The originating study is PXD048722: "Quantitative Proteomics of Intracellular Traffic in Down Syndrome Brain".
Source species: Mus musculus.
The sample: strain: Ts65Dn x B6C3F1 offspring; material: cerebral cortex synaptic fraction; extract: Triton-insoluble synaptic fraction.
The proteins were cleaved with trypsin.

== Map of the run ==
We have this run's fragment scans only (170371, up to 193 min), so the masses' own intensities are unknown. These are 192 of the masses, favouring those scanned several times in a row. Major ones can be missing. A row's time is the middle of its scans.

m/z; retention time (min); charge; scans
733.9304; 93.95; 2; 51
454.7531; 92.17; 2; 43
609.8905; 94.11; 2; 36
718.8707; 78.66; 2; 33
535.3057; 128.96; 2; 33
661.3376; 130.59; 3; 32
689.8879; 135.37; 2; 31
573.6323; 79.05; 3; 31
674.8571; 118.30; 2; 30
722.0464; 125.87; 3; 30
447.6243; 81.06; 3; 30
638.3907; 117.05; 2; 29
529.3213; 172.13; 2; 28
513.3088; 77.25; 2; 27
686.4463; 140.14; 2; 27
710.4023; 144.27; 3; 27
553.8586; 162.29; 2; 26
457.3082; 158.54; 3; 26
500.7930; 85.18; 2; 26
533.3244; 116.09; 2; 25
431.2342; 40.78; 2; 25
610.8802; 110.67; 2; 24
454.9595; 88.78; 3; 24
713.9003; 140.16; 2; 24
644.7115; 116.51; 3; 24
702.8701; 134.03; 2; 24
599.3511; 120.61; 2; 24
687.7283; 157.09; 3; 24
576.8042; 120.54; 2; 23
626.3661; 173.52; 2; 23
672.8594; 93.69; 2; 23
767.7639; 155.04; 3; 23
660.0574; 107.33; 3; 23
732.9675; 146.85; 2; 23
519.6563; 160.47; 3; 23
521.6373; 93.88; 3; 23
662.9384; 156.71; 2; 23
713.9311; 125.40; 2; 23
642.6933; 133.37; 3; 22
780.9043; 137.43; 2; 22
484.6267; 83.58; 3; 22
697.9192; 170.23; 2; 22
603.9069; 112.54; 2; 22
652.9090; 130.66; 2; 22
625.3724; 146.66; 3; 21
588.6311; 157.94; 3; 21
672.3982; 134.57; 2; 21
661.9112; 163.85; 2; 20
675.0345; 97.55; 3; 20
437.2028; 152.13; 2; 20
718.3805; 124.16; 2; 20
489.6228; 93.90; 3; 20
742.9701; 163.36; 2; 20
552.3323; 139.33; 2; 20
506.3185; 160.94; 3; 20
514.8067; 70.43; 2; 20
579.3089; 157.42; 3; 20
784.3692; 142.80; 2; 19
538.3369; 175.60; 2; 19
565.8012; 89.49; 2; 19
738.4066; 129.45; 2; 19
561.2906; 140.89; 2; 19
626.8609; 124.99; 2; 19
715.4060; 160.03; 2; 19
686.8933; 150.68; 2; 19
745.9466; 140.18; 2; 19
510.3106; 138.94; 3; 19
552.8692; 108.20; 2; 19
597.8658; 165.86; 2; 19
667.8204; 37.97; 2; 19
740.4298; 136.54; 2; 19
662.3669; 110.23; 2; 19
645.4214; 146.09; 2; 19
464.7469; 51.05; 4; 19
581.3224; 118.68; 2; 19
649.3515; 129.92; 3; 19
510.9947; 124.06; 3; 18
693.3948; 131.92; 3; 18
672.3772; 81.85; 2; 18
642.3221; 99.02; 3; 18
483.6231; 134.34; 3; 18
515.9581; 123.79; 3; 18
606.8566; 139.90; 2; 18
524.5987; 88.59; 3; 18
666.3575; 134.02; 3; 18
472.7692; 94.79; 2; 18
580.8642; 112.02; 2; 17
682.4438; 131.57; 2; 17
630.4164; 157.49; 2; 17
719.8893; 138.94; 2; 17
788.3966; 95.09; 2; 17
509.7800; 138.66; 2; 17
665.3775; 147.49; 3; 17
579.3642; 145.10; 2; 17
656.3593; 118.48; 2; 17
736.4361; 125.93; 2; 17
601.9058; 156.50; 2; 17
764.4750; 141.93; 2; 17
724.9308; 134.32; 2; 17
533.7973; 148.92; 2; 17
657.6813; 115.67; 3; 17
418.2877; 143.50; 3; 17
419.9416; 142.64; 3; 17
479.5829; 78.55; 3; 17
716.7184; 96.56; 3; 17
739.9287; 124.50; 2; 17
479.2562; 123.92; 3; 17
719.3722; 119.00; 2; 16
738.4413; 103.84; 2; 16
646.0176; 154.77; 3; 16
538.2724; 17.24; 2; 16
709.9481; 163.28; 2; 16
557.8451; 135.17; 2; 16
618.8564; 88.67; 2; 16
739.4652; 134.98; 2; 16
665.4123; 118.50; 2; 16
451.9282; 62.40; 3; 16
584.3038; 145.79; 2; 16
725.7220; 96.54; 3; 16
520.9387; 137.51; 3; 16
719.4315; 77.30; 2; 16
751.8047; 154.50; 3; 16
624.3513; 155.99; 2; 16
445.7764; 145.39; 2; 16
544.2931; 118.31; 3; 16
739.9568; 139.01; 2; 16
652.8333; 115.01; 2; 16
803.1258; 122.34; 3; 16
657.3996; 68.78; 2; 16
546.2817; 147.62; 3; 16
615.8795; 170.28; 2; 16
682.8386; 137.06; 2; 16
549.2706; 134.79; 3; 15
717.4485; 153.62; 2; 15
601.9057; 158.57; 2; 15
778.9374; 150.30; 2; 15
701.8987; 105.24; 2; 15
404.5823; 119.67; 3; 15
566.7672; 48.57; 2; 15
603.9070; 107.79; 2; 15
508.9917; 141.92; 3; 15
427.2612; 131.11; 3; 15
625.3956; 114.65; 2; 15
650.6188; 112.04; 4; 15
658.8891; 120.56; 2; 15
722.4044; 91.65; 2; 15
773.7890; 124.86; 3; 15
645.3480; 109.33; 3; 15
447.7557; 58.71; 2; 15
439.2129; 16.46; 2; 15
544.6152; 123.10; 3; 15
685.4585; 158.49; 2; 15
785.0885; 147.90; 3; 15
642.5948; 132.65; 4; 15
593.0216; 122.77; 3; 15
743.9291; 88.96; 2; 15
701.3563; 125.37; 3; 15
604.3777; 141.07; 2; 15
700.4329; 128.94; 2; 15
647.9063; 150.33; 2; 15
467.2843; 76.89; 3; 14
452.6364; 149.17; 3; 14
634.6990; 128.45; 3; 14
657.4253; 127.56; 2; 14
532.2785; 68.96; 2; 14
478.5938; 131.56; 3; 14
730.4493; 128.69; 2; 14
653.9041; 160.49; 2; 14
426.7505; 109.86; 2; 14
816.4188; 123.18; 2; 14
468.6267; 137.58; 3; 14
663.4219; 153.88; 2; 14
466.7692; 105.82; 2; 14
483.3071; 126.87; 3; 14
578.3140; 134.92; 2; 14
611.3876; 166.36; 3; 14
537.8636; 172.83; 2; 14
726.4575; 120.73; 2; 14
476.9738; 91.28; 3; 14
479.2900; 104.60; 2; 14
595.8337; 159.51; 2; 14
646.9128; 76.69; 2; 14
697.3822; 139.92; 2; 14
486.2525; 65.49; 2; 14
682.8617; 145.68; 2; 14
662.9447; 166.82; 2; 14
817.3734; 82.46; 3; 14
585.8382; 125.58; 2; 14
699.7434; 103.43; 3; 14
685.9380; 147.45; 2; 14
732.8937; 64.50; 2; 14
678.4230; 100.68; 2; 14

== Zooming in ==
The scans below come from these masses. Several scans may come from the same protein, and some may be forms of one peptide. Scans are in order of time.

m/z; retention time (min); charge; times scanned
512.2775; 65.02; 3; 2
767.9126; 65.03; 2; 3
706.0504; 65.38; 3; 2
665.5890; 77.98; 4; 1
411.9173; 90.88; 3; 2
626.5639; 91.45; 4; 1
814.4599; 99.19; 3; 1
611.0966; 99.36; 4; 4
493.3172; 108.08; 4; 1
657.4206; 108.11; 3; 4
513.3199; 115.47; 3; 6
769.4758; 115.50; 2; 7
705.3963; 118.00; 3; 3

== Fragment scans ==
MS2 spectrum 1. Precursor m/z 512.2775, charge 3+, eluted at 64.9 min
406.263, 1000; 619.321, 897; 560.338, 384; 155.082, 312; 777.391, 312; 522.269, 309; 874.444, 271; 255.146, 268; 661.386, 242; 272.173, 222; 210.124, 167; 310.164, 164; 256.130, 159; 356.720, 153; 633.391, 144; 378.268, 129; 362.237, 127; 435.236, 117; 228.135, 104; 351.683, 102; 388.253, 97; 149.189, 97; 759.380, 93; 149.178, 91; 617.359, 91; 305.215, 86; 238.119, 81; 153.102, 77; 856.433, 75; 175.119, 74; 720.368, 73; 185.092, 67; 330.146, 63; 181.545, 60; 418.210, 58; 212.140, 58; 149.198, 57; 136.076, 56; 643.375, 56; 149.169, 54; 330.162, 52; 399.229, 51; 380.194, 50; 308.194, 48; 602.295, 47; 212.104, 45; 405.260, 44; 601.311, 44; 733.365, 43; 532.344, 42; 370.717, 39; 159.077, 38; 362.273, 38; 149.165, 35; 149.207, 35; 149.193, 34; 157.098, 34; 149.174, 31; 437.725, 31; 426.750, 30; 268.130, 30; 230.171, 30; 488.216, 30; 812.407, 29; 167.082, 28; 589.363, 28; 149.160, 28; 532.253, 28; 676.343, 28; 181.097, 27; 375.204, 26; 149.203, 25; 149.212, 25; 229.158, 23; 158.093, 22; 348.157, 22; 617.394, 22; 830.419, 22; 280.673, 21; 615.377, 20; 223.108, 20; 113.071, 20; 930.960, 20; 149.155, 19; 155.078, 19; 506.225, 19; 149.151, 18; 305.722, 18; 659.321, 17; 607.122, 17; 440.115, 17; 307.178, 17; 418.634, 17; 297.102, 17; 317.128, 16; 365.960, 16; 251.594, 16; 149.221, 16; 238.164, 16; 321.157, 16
Candidate peptides:
1. (tmtpro)-TPGTPGTPSYPR [almost certain]
Protein: Microtubule-associated protein 2 (Map2, P20357)
Peak labels:
* 175.119 = y1
* 272.173 = y2
* 435.236 = y3
* 522.269 = y4
* 619.321 = y5
* 310.164 = y5²⁺
* 720.368 = y6
* 777.391 = y7
* 874.444 = y8
* 437.725 = y8²⁺
* 406.263 = b1
* 560.338 = b3
* 661.386 = b4
* 158.093 = y1-NH3
* 255.146 = y2-NH3
* 418.210 = y3-NH3
* 601.311 = y5-H2O
* 602.295 = y5-NH3
* 351.683 = y6-H2O²⁺
* 759.380 = y7-H2O
* 380.194 = y7-H2O²⁺
* 856.433 = y8-H2O
* 643.375 = b4-H2O
* 378.268 = a1
* 532.344 = a3
* 633.391 = a4
* 155.082 = internal-PG
* 157.098 = internal-PS-CO
* 159.077 = internal-GT
* 167.082 = internal-PS-H2O
* 185.092 = internal-PS
* 238.119 = internal-PGT-H2O
* 256.130 = internal-PGT
* 330.146 = internal-PSY-H2O
* 348.157 = internal-PSY
* 136.076 = imm(Y)
* 305.215 = intact tag

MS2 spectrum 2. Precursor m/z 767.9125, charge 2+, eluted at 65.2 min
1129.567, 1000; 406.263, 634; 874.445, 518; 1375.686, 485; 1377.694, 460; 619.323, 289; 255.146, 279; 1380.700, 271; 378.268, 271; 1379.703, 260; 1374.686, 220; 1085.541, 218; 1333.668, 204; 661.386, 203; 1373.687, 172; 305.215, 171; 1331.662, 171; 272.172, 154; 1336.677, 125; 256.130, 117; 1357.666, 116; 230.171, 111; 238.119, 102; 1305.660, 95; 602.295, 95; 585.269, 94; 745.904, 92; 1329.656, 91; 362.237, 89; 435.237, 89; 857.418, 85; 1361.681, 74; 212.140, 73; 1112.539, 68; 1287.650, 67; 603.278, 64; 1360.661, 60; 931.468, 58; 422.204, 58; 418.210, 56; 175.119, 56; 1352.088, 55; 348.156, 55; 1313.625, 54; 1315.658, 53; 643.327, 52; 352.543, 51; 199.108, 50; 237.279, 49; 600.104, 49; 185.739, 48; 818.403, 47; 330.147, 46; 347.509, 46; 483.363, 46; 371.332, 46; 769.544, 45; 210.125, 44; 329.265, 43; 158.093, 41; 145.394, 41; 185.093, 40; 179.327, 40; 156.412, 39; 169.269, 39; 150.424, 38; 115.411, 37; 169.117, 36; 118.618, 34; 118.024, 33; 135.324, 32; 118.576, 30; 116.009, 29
The same neutral mass as scan 1, in a different charge state and at about the same time. Shared peaks include that scan's b1, b4, y1, y2, y3, y5 and y8.
Candidate peptides:
1. (tmtpro)-TPGTPGTPSYPR [almost certain]
Protein: Microtubule-associated protein 2 (Map2, P20357)
Peak labels:
* 175.119 = y1
* 272.172 = y2
* 435.237 = y3
* 619.323 = y5
* 874.445 = y8
* 1129.567 = y11
* 406.263 = b1
* 661.386 = b4
* 158.093 = y1-NH3
* 255.146 = y2-NH3
* 418.210 = y3-NH3
* 602.295 = y5-NH3
* 857.418 = y8-NH3
* 1112.539 = y11-NH3
* 378.268 = a1
* 185.093 = internal-PS
* 199.108 = internal-TP
* 238.119 = internal-PGT-H2O
* 256.130 = internal-PGT
* 330.147 = internal-PSY-H2O
* 348.156 = internal-PSY
* 603.278 = internal-PGTPSY
* 305.215 = intact tag

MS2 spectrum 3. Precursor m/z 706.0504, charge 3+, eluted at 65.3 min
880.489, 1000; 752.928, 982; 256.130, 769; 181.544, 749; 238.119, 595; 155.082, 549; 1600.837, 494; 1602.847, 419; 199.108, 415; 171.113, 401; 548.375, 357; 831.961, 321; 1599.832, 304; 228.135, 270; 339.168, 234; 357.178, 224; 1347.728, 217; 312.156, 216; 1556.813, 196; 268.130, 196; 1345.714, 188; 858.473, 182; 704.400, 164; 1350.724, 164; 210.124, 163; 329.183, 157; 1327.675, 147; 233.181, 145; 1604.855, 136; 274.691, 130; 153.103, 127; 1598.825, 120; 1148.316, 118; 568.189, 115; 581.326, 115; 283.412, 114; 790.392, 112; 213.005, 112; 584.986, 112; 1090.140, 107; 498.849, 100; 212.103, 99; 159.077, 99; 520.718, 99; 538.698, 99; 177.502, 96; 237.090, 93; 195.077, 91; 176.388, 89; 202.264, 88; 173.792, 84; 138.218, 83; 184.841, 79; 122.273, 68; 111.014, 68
Candidate peptides:
1. TPGTPGTPSYPRTPGTPK(tmtpro) [highly likely]
Protein: Microtubule-associated protein 2 (Map2, P20357)
Peak labels:
* 548.375 = y2
* 274.691 = y2²⁺
* 704.400 = y10²⁺
* 752.928 = y11²⁺
* 831.961 = y13²⁺
* 880.489 = y14²⁺
* 199.108 = b2
* 256.130 = b3
* 357.178 = b4
* 238.119 = b3-H2O
* 339.168 = b4-H2O
* 171.113 = a2
* 228.135 = a3
* 329.183 = a4
* 155.082 = internal-PG
* 159.077 = internal-GT

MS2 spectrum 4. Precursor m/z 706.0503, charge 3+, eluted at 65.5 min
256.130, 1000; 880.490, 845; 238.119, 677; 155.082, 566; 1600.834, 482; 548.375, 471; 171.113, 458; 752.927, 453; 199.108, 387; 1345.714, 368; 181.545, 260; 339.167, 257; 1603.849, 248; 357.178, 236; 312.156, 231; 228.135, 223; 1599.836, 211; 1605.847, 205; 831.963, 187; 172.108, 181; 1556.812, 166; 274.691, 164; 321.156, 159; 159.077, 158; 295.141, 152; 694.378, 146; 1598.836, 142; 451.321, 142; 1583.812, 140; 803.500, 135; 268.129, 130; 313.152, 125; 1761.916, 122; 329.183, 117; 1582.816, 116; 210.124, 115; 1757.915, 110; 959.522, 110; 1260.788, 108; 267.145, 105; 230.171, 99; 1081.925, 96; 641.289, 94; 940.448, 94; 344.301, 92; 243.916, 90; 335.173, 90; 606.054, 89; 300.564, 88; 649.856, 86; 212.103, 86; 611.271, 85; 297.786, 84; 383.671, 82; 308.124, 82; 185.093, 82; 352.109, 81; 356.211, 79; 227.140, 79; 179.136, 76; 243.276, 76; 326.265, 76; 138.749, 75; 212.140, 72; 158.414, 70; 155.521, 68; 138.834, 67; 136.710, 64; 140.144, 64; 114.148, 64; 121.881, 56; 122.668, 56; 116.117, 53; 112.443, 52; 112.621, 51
Same precursor as scan 3 and at about the same time. Shared peaks include scan 3's b2, b3, b4, y2, y2²⁺, y11²⁺, y13²⁺ and y14²⁺.
Candidate peptides:
1. TPGTPGTPSYPRTPGTPK(tmtpro) [highly likely]
Protein: Microtubule-associated protein 2 (Map2, P20357)
Peak labels:
* 451.321 = y1
* 548.375 = y2
* 274.691 = y2²⁺
* 803.500 = y5
* 752.927 = y11²⁺
* 831.963 = y13²⁺
* 880.490 = y14²⁺
* 959.522 = y16²⁺
* 199.108 = b2
* 256.130 = b3
* 357.178 = b4
* 238.119 = b3-H2O
* 339.167 = b4-H2O
* 171.113 = a2
* 228.135 = a3
* 329.183 = a4
* 155.082 = internal-PG
* 159.077 = internal-GT
* 185.093 = internal-PS
* 313.152 = internal-GTPG

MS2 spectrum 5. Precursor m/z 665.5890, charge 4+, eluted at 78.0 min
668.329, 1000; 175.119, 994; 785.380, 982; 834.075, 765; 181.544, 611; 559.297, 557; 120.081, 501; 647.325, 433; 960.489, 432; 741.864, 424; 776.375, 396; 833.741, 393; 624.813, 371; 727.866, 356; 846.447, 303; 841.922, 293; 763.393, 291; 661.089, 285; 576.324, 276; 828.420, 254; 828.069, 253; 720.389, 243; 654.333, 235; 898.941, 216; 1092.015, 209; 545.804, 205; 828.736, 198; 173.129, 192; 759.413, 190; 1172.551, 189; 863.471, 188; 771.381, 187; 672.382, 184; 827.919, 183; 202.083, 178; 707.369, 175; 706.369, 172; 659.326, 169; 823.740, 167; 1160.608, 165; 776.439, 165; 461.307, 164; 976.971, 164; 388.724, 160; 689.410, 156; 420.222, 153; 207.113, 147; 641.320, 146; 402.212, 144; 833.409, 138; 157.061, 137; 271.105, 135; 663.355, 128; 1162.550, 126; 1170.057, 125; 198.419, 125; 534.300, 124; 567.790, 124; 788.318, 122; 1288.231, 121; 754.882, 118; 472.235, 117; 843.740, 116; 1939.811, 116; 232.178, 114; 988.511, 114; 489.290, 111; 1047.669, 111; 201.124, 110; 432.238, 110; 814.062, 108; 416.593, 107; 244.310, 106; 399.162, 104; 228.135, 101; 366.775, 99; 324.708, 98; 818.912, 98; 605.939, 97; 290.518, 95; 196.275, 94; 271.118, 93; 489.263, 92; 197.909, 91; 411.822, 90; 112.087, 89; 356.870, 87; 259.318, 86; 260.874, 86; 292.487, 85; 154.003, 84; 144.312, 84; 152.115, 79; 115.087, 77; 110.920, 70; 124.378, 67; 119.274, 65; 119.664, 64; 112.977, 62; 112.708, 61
Candidate peptides:
1. (tmtpro)-GVSGDREENSFSLNSSISSARR [almost certain]
Protein: Microtubule-associated protein 2 (Map2, P20357)
Peak labels:
* 175.119 = y1
* 489.290 = y4
* 576.324 = y5
* 689.410 = y6
* 776.439 = y7
* 388.724 = y7²⁺
* 863.471 = y8
* 432.238 = y8²⁺
* 489.263 = y9²⁺
* 545.804 = y10²⁺
* 706.369 = y13²⁺
* 763.393 = y14²⁺
* 827.919 = y15²⁺
* 647.325 = y17³⁺
* 461.307 = b2
* 720.389 = b5
* 567.790 = b8²⁺
* 624.813 = b9²⁺
* 668.329 = b10²⁺
* 741.864 = b11²⁺
* 785.380 = b12²⁺
* 841.922 = b13²⁺
* 898.941 = b14²⁺
* 559.297 = y5-NH3
* 672.382 = y6-NH3
* 759.413 = y7-NH3
* 846.447 = y8-NH3
* 960.489 = y9-NH3
* 1160.608 = y11-NH3
* 754.882 = y14-NH3²⁺
* 818.912 = y15-H2O²⁺
* 988.511 = b7-NH3
* 659.326 = b10-H2O²⁺
* 776.375 = b12-H2O²⁺
* 833.409 = b13-NH3²⁺
* 976.971 = b16-H2O²⁺
* 661.089 = prec-H2O⁴⁺
* 173.129 = internal-SL-CO
* 201.124 = internal-SL
* 202.083 = internal-NS
* 228.135 = internal-LN
* 402.212 = internal-SSAR
* 112.087 = imm(R-NH3)
* 120.081 = imm(F)
* 828.420 = y15²⁺ 13C

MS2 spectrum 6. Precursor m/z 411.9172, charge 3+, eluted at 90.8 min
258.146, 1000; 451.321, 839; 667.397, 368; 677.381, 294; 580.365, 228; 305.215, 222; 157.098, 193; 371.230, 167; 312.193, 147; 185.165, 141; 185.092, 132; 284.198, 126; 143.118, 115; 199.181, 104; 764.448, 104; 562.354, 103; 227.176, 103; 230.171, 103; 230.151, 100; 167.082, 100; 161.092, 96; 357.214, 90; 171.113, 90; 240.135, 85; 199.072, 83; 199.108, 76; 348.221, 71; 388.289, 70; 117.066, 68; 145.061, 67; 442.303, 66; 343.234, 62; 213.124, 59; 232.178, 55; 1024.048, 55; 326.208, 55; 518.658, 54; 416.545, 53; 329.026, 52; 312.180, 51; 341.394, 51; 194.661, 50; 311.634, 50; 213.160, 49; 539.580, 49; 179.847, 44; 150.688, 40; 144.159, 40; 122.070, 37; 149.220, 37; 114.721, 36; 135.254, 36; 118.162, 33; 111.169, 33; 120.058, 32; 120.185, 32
Candidate peptides:
1. SGILVPSEK(tmtpro) [almost certain]
Protein: Microtubule-associated protein 2 (Map2, P20357)
Peak labels:
* 451.321 = y1
* 580.365 = y2
* 667.397 = y3
* 764.448 = y4
* 326.208 = y6³⁺
* 145.061 = b2
* 258.146 = b3
* 371.230 = b4
* 562.354 = y2-H2O
* 240.135 = b3-H2O
* 117.066 = a2
* 230.151 = a3
* 343.234 = a4
* 143.118 = internal-GI-CO
* 157.098 = internal-PS-CO
* 167.082 = internal-PS-H2O
* 171.113 = internal-GI
* 185.092 = internal-PS
* 185.165 = internal-LV-CO
* 199.181 = internal-IL-CO
* 213.160 = internal-LV
* 227.176 = internal-IL
* 284.198 = internal-GIL
* 305.215 = intact tag

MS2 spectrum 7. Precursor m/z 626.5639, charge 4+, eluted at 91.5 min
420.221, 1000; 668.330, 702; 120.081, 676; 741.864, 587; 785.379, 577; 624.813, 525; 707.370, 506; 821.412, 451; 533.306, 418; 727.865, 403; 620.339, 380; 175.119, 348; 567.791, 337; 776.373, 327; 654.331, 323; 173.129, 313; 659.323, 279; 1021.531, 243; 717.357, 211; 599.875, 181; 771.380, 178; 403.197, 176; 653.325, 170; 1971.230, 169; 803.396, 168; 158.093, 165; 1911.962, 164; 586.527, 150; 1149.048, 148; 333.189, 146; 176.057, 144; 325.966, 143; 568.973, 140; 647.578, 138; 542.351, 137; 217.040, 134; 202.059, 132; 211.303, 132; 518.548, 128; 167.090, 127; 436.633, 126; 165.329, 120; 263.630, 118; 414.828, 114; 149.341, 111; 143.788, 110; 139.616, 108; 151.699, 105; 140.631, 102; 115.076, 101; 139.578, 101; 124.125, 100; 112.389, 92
Compared with scan 5, the neutral mass is about 156.10 Da lighter. The peaks in common include scan 5's b8²⁺, b9²⁺, b10²⁺, b11²⁺, b12²⁺ and y1. Moved by the same mass: that scan's y4 to 333.189 (y3 here), y5 to 420.221 (y4 here), y6 to 533.306 (y5 here), y7 to 620.339 (y6 here), y8 to 707.370 (y7 here).
Candidate peptides:
1. (tmtpro)-GVSGDREENSFSLNSSISSAR [almost certain]
Protein: Microtubule-associated protein 2 (Map2, P20357)
Peak labels:
* 175.119 = y1
* 333.189 = y3
* 420.221 = y4
* 533.306 = y5
* 620.339 = y6
* 707.370 = y7
* 821.412 = y8
* 1021.531 = y10
* 567.791 = b8²⁺
* 624.813 = b9²⁺
* 668.330 = b10²⁺
* 741.864 = b11²⁺
* 785.379 = b12²⁺
* 158.093 = y1-NH3
* 403.197 = y4-NH3
* 803.396 = y8-H2O
* 659.323 = b10-H2O²⁺
* 776.373 = b12-H2O²⁺
* 120.081 = imm(F)

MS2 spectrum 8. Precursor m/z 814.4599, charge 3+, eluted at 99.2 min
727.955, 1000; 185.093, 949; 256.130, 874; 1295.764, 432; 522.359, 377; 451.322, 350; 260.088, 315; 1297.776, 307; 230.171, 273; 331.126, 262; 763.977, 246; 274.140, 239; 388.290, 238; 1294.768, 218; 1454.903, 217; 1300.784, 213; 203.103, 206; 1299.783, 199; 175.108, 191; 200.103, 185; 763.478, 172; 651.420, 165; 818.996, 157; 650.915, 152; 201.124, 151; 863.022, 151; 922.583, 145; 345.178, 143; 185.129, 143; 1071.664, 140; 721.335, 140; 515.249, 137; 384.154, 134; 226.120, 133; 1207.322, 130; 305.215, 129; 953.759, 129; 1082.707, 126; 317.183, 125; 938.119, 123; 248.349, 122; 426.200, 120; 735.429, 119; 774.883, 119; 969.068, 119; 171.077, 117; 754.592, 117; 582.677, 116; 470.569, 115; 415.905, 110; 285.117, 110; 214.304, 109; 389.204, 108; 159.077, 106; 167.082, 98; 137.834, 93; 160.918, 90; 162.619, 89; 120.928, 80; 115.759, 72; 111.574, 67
Candidate peptides:
1. TTAASGDLAQAPGAFK(tmtpro)QAK(tmtpro) [almost certain]
Protein: Microtubule-associated protein 2 (Map2, P20357)
Peak labels:
* 451.322 = y1
* 522.359 = y2
* 650.915 = y6²⁺
* 1454.903 = y8
* 727.955 = y8²⁺
* 763.478 = y9²⁺
* 863.022 = y11²⁺
* 203.103 = b2
* 274.140 = b3
* 345.178 = b4
* 818.996 = y10-NH3²⁺
* 185.093 = b2-H2O
* 256.130 = b3-H2O
* 175.108 = a2
* 317.183 = a4
* 159.077 = internal-AS
* 185.129 = internal-LA
* 200.103 = internal-AQ
* 226.120 = internal-APG
* 260.088 = internal-SGD
* 331.126 = internal-ASGD
* 651.420 = internal-AFK(tmtpro)
* 305.215 = intact tag
* 763.977 = y9²⁺ 13C

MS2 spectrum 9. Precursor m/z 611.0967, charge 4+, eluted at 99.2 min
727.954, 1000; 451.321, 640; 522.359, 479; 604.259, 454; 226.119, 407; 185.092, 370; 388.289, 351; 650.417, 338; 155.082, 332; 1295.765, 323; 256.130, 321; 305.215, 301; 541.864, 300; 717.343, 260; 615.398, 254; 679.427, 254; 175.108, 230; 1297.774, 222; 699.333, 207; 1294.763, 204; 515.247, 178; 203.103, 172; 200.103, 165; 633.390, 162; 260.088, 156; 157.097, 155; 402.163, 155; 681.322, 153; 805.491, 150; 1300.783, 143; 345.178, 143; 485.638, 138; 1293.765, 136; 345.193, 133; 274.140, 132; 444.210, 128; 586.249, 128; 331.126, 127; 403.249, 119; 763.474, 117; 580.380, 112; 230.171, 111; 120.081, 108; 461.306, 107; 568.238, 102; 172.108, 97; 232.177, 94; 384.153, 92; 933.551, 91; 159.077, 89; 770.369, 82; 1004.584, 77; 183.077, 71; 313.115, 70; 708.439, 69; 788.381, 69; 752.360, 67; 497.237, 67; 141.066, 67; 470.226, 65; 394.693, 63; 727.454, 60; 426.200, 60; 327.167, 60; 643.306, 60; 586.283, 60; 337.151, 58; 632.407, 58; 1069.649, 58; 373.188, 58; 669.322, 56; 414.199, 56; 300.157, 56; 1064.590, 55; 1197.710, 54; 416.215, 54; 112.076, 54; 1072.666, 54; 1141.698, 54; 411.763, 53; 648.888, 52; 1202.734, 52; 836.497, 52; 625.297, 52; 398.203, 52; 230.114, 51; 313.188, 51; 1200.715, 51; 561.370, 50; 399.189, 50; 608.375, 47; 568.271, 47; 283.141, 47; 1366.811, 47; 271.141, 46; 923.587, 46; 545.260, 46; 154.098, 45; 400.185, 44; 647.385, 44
The same neutral mass as scan 8, at another charge and at about the same time. The peaks in common include scan 8's b2, b3, b4, y1, y2, y8²⁺ and y9²⁺.
Candidate peptides:
1. TTAASGDLAQAPGAFK(tmtpro)QAK(tmtpro) [almost certain]
Protein: Microtubule-associated protein 2 (Map2, P20357)
Peak labels:
* 451.321 = y1
* 522.359 = y2
* 650.417 = y3
* 541.864 = y4²⁺
* 615.398 = y5²⁺
* 679.427 = y7²⁺
* 727.954 = y8²⁺
* 485.638 = y8³⁺
* 763.474 = y9²⁺
* 203.103 = b2
* 274.140 = b3
* 345.178 = b4
* 604.259 = b7
* 717.343 = b8
* 788.381 = b9
* 632.407 = y3-H2O
* 633.390 = y3-NH3
* 185.092 = b2-H2O
* 256.130 = b3-H2O
* 327.167 = b4-H2O
* 414.199 = b5-H2O
* 586.249 = b7-H2O
* 699.333 = b8-H2O
* 770.369 = b9-H2O
* 175.108 = a2
* 141.066 = internal-AS-H2O
* 155.082 = internal-PG
* 159.077 = internal-AS
* 172.108 = internal-AQ-CO
* 200.103 = internal-AQ
* 226.119 = internal-APG
* 230.114 = internal-AAS
* 260.088 = internal-SGD
* 271.141 = internal-AQA
* 300.157 = internal-DLA
* 313.188 = internal-LAQ
* 331.126 = internal-ASGD
* 373.188 = internal-PGAF
* 561.370 = internal-K(tmtpro)Q
* 580.380 = internal-FK(tmtpro)
* 708.439 = internal-FK(tmtpro)Q
* 805.491 = internal-PGAFK(tmtpro)
* 933.551 = internal-PGAFK(tmtpro)Q
* 120.081 = imm(F)
* 305.215 = intact tag

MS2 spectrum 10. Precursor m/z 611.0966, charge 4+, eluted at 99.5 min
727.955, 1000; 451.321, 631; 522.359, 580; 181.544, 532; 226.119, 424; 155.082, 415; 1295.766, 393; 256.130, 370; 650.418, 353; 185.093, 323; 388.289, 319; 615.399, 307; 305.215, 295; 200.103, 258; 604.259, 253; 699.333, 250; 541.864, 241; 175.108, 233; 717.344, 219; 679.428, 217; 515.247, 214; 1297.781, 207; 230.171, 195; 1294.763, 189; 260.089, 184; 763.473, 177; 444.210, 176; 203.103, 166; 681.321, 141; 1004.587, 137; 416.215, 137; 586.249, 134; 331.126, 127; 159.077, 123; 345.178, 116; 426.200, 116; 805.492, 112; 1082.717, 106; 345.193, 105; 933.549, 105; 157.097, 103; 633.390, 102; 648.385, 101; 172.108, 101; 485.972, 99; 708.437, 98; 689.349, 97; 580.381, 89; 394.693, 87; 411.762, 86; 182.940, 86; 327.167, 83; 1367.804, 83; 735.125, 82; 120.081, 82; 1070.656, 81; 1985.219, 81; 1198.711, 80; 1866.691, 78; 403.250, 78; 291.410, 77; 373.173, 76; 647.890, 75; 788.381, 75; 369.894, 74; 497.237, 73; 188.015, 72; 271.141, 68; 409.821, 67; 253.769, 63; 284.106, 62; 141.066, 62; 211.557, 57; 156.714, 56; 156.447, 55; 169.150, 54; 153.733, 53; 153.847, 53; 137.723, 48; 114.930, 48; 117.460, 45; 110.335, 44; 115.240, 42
Same precursor as scan 9 and at about the same time. Shared peaks include that scan's y1, y2, y3, y4²⁺, y5²⁺, y7²⁺, y8²⁺ and y9²⁺.
Candidate peptides:
1. TTAASGDLAQAPGAFK(tmtpro)QAK(tmtpro) [almost certain]
Protein: Microtubule-associated protein 2 (Map2, P20357)
Peak labels:
* 451.321 = y1
* 522.359 = y2
* 650.418 = y3
* 1082.717 = y4
* 541.864 = y4²⁺
* 615.399 = y5²⁺
* 679.428 = y7²⁺
* 727.955 = y8²⁺
* 763.473 = y9²⁺
* 203.103 = b2
* 345.178 = b4
* 604.259 = b7
* 717.344 = b8
* 788.381 = b9
* 633.390 = y3-NH3
* 185.093 = b2-H2O
* 256.130 = b3-H2O
* 327.167 = b4-H2O
* 586.249 = b7-H2O
* 699.333 = b8-H2O
* 175.108 = a2
* 689.349 = a8
* 141.066 = internal-AS-H2O
* 155.082 = internal-PG
* 159.077 = internal-AS
* 172.108 = internal-AQ-CO
* 200.103 = internal-AQ
* 226.119 = internal-APG
* 260.089 = internal-SGD
* 271.141 = internal-AQA
* 331.126 = internal-ASGD
* 373.173 = internal-SGDL
* 580.381 = internal-FK(tmtpro)
* 708.437 = internal-FK(tmtpro)Q
* 805.492 = internal-PGAFK(tmtpro)
* 933.549 = internal-PGAFK(tmtpro)Q
* 120.081 = imm(F)
* 305.215 = intact tag

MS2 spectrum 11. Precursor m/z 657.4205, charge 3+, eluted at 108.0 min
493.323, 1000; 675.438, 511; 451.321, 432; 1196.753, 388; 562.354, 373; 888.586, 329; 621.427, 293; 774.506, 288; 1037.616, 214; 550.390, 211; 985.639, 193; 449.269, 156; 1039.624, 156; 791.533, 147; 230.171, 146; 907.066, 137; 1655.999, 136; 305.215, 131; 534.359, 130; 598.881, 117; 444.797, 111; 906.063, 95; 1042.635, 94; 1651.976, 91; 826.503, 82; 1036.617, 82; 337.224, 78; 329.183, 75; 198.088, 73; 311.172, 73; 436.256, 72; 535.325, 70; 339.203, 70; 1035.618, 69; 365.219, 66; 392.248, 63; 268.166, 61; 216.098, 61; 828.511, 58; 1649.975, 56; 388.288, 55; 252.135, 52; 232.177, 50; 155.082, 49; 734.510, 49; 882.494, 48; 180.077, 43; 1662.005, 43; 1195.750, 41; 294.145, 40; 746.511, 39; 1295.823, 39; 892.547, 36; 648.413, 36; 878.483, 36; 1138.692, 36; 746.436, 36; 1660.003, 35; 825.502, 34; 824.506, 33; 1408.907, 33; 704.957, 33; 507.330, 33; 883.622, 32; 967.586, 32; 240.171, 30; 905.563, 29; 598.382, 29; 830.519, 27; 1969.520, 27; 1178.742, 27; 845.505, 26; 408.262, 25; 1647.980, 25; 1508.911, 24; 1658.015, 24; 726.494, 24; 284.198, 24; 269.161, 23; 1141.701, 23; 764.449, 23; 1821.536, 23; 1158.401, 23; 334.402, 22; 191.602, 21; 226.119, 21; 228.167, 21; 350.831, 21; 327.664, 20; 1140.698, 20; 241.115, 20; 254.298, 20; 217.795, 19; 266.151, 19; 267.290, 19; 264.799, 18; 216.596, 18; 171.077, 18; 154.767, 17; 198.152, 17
Candidate peptides:
1. (tmtpro)-SGILVPSEK(tmtpro)K(tmtpro) [almost certain]
Protein: Microtubule-associated protein 2 (Map2, P20357)
Peak labels:
* 451.321 = y1
* 883.622 = y2
* 1196.753 = y5
* 598.881 = y5²⁺
* 1295.823 = y6
* 648.413 = y6²⁺
* 1408.907 = y7
* 704.957 = y7²⁺
* 392.248 = b1
* 449.269 = b2
* 562.354 = b3
* 675.438 = b4
* 774.506 = b5
* 1178.742 = y5-H2O
* 534.359 = a3
* 746.511 = a5
* 284.198 = internal-GIL
* 746.436 = internal-PSEK(tmtpro)
* 305.215 = intact tag

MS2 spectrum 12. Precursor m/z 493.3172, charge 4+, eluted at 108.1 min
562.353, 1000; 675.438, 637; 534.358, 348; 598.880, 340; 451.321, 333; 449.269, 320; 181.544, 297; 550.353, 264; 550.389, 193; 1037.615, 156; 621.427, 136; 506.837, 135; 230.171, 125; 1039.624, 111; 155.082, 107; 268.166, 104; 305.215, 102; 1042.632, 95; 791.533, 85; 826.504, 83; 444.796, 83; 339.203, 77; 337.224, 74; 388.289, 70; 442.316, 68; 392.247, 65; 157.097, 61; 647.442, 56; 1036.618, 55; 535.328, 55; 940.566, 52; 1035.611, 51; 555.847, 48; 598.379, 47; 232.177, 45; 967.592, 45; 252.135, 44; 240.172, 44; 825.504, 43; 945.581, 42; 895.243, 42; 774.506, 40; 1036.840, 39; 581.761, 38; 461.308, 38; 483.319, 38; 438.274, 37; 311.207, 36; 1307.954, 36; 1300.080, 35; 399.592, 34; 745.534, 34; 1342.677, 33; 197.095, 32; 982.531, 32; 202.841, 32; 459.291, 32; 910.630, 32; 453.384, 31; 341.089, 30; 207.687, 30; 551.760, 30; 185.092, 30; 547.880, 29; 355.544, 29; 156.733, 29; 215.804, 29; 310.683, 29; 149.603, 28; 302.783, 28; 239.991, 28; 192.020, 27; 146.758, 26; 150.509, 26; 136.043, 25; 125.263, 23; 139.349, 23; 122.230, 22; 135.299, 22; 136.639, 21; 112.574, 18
The same neutral mass as scan 11, at another charge and at about the same time. Recurring here: that scan's b1, b2, b3, b4, b5, y1 and y5²⁺.
Candidate peptides:
1. (tmtpro)-SGILVPSEK(tmtpro)K(tmtpro) [almost certain]
Protein: Microtubule-associated protein 2 (Map2, P20357)
Peak labels:
* 451.321 = y1
* 442.316 = y2²⁺
* 506.837 = y3²⁺
* 550.353 = y4²⁺
* 598.880 = y5²⁺
* 399.592 = y5³⁺
* 392.247 = b1
* 449.269 = b2
* 562.353 = b3
* 675.438 = b4
* 774.506 = b5
* 534.358 = a3
* 647.442 = a4
* 157.097 = internal-PS-CO
* 185.092 = internal-PS
* 305.215 = intact tag

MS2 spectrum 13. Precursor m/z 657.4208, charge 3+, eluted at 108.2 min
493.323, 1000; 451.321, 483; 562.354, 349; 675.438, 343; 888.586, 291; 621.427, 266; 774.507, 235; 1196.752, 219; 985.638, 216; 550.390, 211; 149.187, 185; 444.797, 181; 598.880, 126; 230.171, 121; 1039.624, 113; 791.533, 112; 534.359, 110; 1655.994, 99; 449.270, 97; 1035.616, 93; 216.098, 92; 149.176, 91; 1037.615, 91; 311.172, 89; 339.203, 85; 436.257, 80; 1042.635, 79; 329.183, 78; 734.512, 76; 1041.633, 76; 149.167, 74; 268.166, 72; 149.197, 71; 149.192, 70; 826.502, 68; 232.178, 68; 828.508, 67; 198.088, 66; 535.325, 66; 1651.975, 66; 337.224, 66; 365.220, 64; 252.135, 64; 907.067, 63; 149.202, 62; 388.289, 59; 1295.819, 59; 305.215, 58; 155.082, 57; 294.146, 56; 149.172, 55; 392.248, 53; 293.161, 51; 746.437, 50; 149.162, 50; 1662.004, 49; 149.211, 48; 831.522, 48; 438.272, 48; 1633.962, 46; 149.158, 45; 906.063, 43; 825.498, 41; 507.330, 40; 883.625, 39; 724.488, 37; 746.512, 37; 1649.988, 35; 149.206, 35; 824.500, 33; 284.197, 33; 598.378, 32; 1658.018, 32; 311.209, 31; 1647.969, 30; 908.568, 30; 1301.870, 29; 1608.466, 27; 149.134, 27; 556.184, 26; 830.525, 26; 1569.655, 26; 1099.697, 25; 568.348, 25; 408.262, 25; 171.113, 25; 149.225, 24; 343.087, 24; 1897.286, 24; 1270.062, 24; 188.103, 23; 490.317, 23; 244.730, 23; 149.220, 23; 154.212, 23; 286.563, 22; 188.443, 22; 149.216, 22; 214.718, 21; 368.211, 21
Same neutral mass as scan 12, at another charge and at about the same time. Shared peaks include scan 12's b1, b2, b3, b4, b5, y1 and y5²⁺.
Candidate peptides:
1. (tmtpro)-SGILVPSEK(tmtpro)K(tmtpro) [almost certain]
Protein: Microtubule-associated protein 2 (Map2, P20357)
Peak labels:
* 451.321 = y1
* 883.625 = y2
* 1099.697 = y4
* 1196.752 = y5
* 598.880 = y5²⁺
* 1295.819 = y6
* 392.248 = b1
* 449.270 = b2
* 562.354 = b3
* 675.438 = b4
* 774.507 = b5
* 534.359 = a3
* 746.512 = a5
* 284.197 = internal-GIL
* 746.437 = internal-PSEK(tmtpro)
* 305.215 = intact tag

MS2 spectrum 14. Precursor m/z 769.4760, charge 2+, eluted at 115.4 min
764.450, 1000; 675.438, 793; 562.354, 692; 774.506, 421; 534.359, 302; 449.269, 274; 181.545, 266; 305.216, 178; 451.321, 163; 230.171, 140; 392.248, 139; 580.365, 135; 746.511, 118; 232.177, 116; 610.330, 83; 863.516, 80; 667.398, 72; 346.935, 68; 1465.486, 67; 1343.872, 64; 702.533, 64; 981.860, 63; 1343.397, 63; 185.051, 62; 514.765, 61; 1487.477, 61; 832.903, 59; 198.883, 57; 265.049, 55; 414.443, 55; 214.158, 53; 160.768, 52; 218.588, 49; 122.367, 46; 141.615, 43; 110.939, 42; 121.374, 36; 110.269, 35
Against scan 6, this peptide measures about 304.21 Da heavier. The peaks in common include that scan's y1, y2, y3 and y4. Moved by the same mass: scan 6's b2 to 449.269, b3 to 562.354, b4 to 675.438.
Candidate peptides:
1. (tmtpro)-SGILVPSEK(tmtpro) [almost certain]
Protein: Microtubule-associated protein 2 (Map2, P20357)
Peak labels:
* 451.321 = y1
* 580.365 = y2
* 667.398 = y3
* 764.450 = y4
* 863.516 = y5
* 392.248 = b1
* 449.269 = b2
* 562.354 = b3
* 675.438 = b4
* 774.506 = b5
* 534.359 = a3
* 746.511 = a5
* 305.216 = intact tag

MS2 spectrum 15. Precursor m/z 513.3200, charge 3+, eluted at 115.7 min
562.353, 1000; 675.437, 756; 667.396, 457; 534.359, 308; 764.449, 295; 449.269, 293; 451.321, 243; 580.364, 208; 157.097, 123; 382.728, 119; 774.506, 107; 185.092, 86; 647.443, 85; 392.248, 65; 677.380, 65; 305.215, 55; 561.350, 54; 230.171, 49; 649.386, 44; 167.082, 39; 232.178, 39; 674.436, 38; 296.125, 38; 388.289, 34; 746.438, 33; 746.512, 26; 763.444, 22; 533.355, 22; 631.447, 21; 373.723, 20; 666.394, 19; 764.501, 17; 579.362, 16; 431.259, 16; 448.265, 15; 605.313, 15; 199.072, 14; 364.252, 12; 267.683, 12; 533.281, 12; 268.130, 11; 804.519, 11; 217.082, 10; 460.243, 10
Same neutral mass as scan 14, in a different charge state and at about the same time. Recurring here: scan 14's b2, b3, b4, b5, y1, y2, y3 and y4.
Candidate peptides:
1. (tmtpro)-SGILVPSEK(tmtpro) [almost certain]
Protein: Microtubule-associated protein 2 (Map2, P20357)
Peak labels:
* 451.321 = y1
* 580.364 = y2
* 667.396 = y3
* 764.449 = y4
* 382.728 = y4²⁺
* 392.248 = b1
* 449.269 = b2
* 562.353 = b3
* 675.437 = b4
* 774.506 = b5
* 649.386 = y3-H2O
* 746.438 = y4-H2O
* 373.723 = y4-H2O²⁺
* 431.259 = b2-H2O
* 364.252 = a1
* 534.359 = a3
* 647.443 = a4
* 746.512 = a5
* 157.097 = internal-PS-CO
* 167.082 = internal-PS-H2O
* 185.092 = internal-PS
* 199.072 = internal-SE-H2O
* 217.082 = internal-SE
* 305.215 = intact tag

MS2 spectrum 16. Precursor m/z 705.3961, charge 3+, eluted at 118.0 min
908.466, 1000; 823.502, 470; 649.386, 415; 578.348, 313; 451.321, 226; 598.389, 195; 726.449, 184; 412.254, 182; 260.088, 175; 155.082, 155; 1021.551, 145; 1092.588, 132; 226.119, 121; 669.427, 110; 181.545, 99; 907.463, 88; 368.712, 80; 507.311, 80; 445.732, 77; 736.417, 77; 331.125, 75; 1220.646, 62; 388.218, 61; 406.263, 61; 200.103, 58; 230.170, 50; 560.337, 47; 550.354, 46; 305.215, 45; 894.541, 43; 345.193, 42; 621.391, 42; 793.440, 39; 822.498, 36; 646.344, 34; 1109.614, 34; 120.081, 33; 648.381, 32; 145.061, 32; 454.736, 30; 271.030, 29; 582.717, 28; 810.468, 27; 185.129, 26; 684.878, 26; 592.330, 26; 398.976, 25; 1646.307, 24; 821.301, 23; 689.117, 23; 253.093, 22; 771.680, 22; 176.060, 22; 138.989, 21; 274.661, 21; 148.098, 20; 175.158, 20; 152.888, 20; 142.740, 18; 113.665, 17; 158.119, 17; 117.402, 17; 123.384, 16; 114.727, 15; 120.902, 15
Candidate peptides:
1. (tmtpro)-TTAASGDLAQAPGAFK(tmtpro) [almost certain]
Protein: Microtubule-associated protein 2 (Map2, P20357)
Peak labels:
* 451.321 = y1
* 598.389 = y2
* 669.427 = y3
* 726.449 = y4
* 823.502 = y5
* 412.254 = y5²⁺
* 894.541 = y6
* 406.263 = b1
* 507.311 = b2
* 578.348 = b3
* 649.386 = b4
* 736.417 = b5
* 793.440 = b6
* 908.466 = b7
* 1021.551 = b8
* 1092.588 = b9
* 1220.646 = b10
* 560.337 = b3-H2O
* 550.354 = a3
* 621.391 = a4
* 145.061 = internal-SG
* 155.082 = internal-PG
* 185.129 = internal-LA
* 200.103 = internal-AQ
* 226.119 = internal-APG
* 260.088 = internal-SGD
* 331.125 = internal-ASGD
* 120.081 = imm(F)
* 305.215 = intact tag

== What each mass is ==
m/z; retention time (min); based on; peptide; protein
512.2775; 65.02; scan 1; (tmtpro)-TPGTPGTPSYPR; Map2
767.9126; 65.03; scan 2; (tmtpro)-TPGTPGTPSYPR; Map2
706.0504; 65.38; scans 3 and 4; TPGTPGTPSYPRTPGTPK(tmtpro); Map2
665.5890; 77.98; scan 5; (tmtpro)-GVSGDREENSFSLNSSISSARR; Map2
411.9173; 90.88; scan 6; SGILVPSEK(tmtpro); Map2
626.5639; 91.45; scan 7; (tmtpro)-GVSGDREENSFSLNSSISSAR; Map2
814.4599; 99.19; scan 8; TTAASGDLAQAPGAFK(tmtpro)QAK(tmtpro); Map2
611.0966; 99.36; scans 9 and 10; TTAASGDLAQAPGAFK(tmtpro)QAK(tmtpro); Map2
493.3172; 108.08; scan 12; (tmtpro)-SGILVPSEK(tmtpro)K(tmtpro); Map2
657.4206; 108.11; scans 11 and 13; (tmtpro)-SGILVPSEK(tmtpro)K(tmtpro); Map2
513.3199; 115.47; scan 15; (tmtpro)-SGILVPSEK(tmtpro); Map2
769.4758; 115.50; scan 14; (tmtpro)-SGILVPSEK(tmtpro); Map2
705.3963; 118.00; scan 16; (tmtpro)-TTAASGDLAQAPGAFK(tmtpro); Map2

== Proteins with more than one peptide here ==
- Scans 1, 2, 3, 4, 5, 6, 7, 8, 9, 10, 11, 12, 13, 14, 15 and 16: 8 peptides of Microtubule-associated protein 2 (Map2, P20357). These scans cover residues 1511-1529, 1558-1579 and 1617-1644 of its 1828 residues.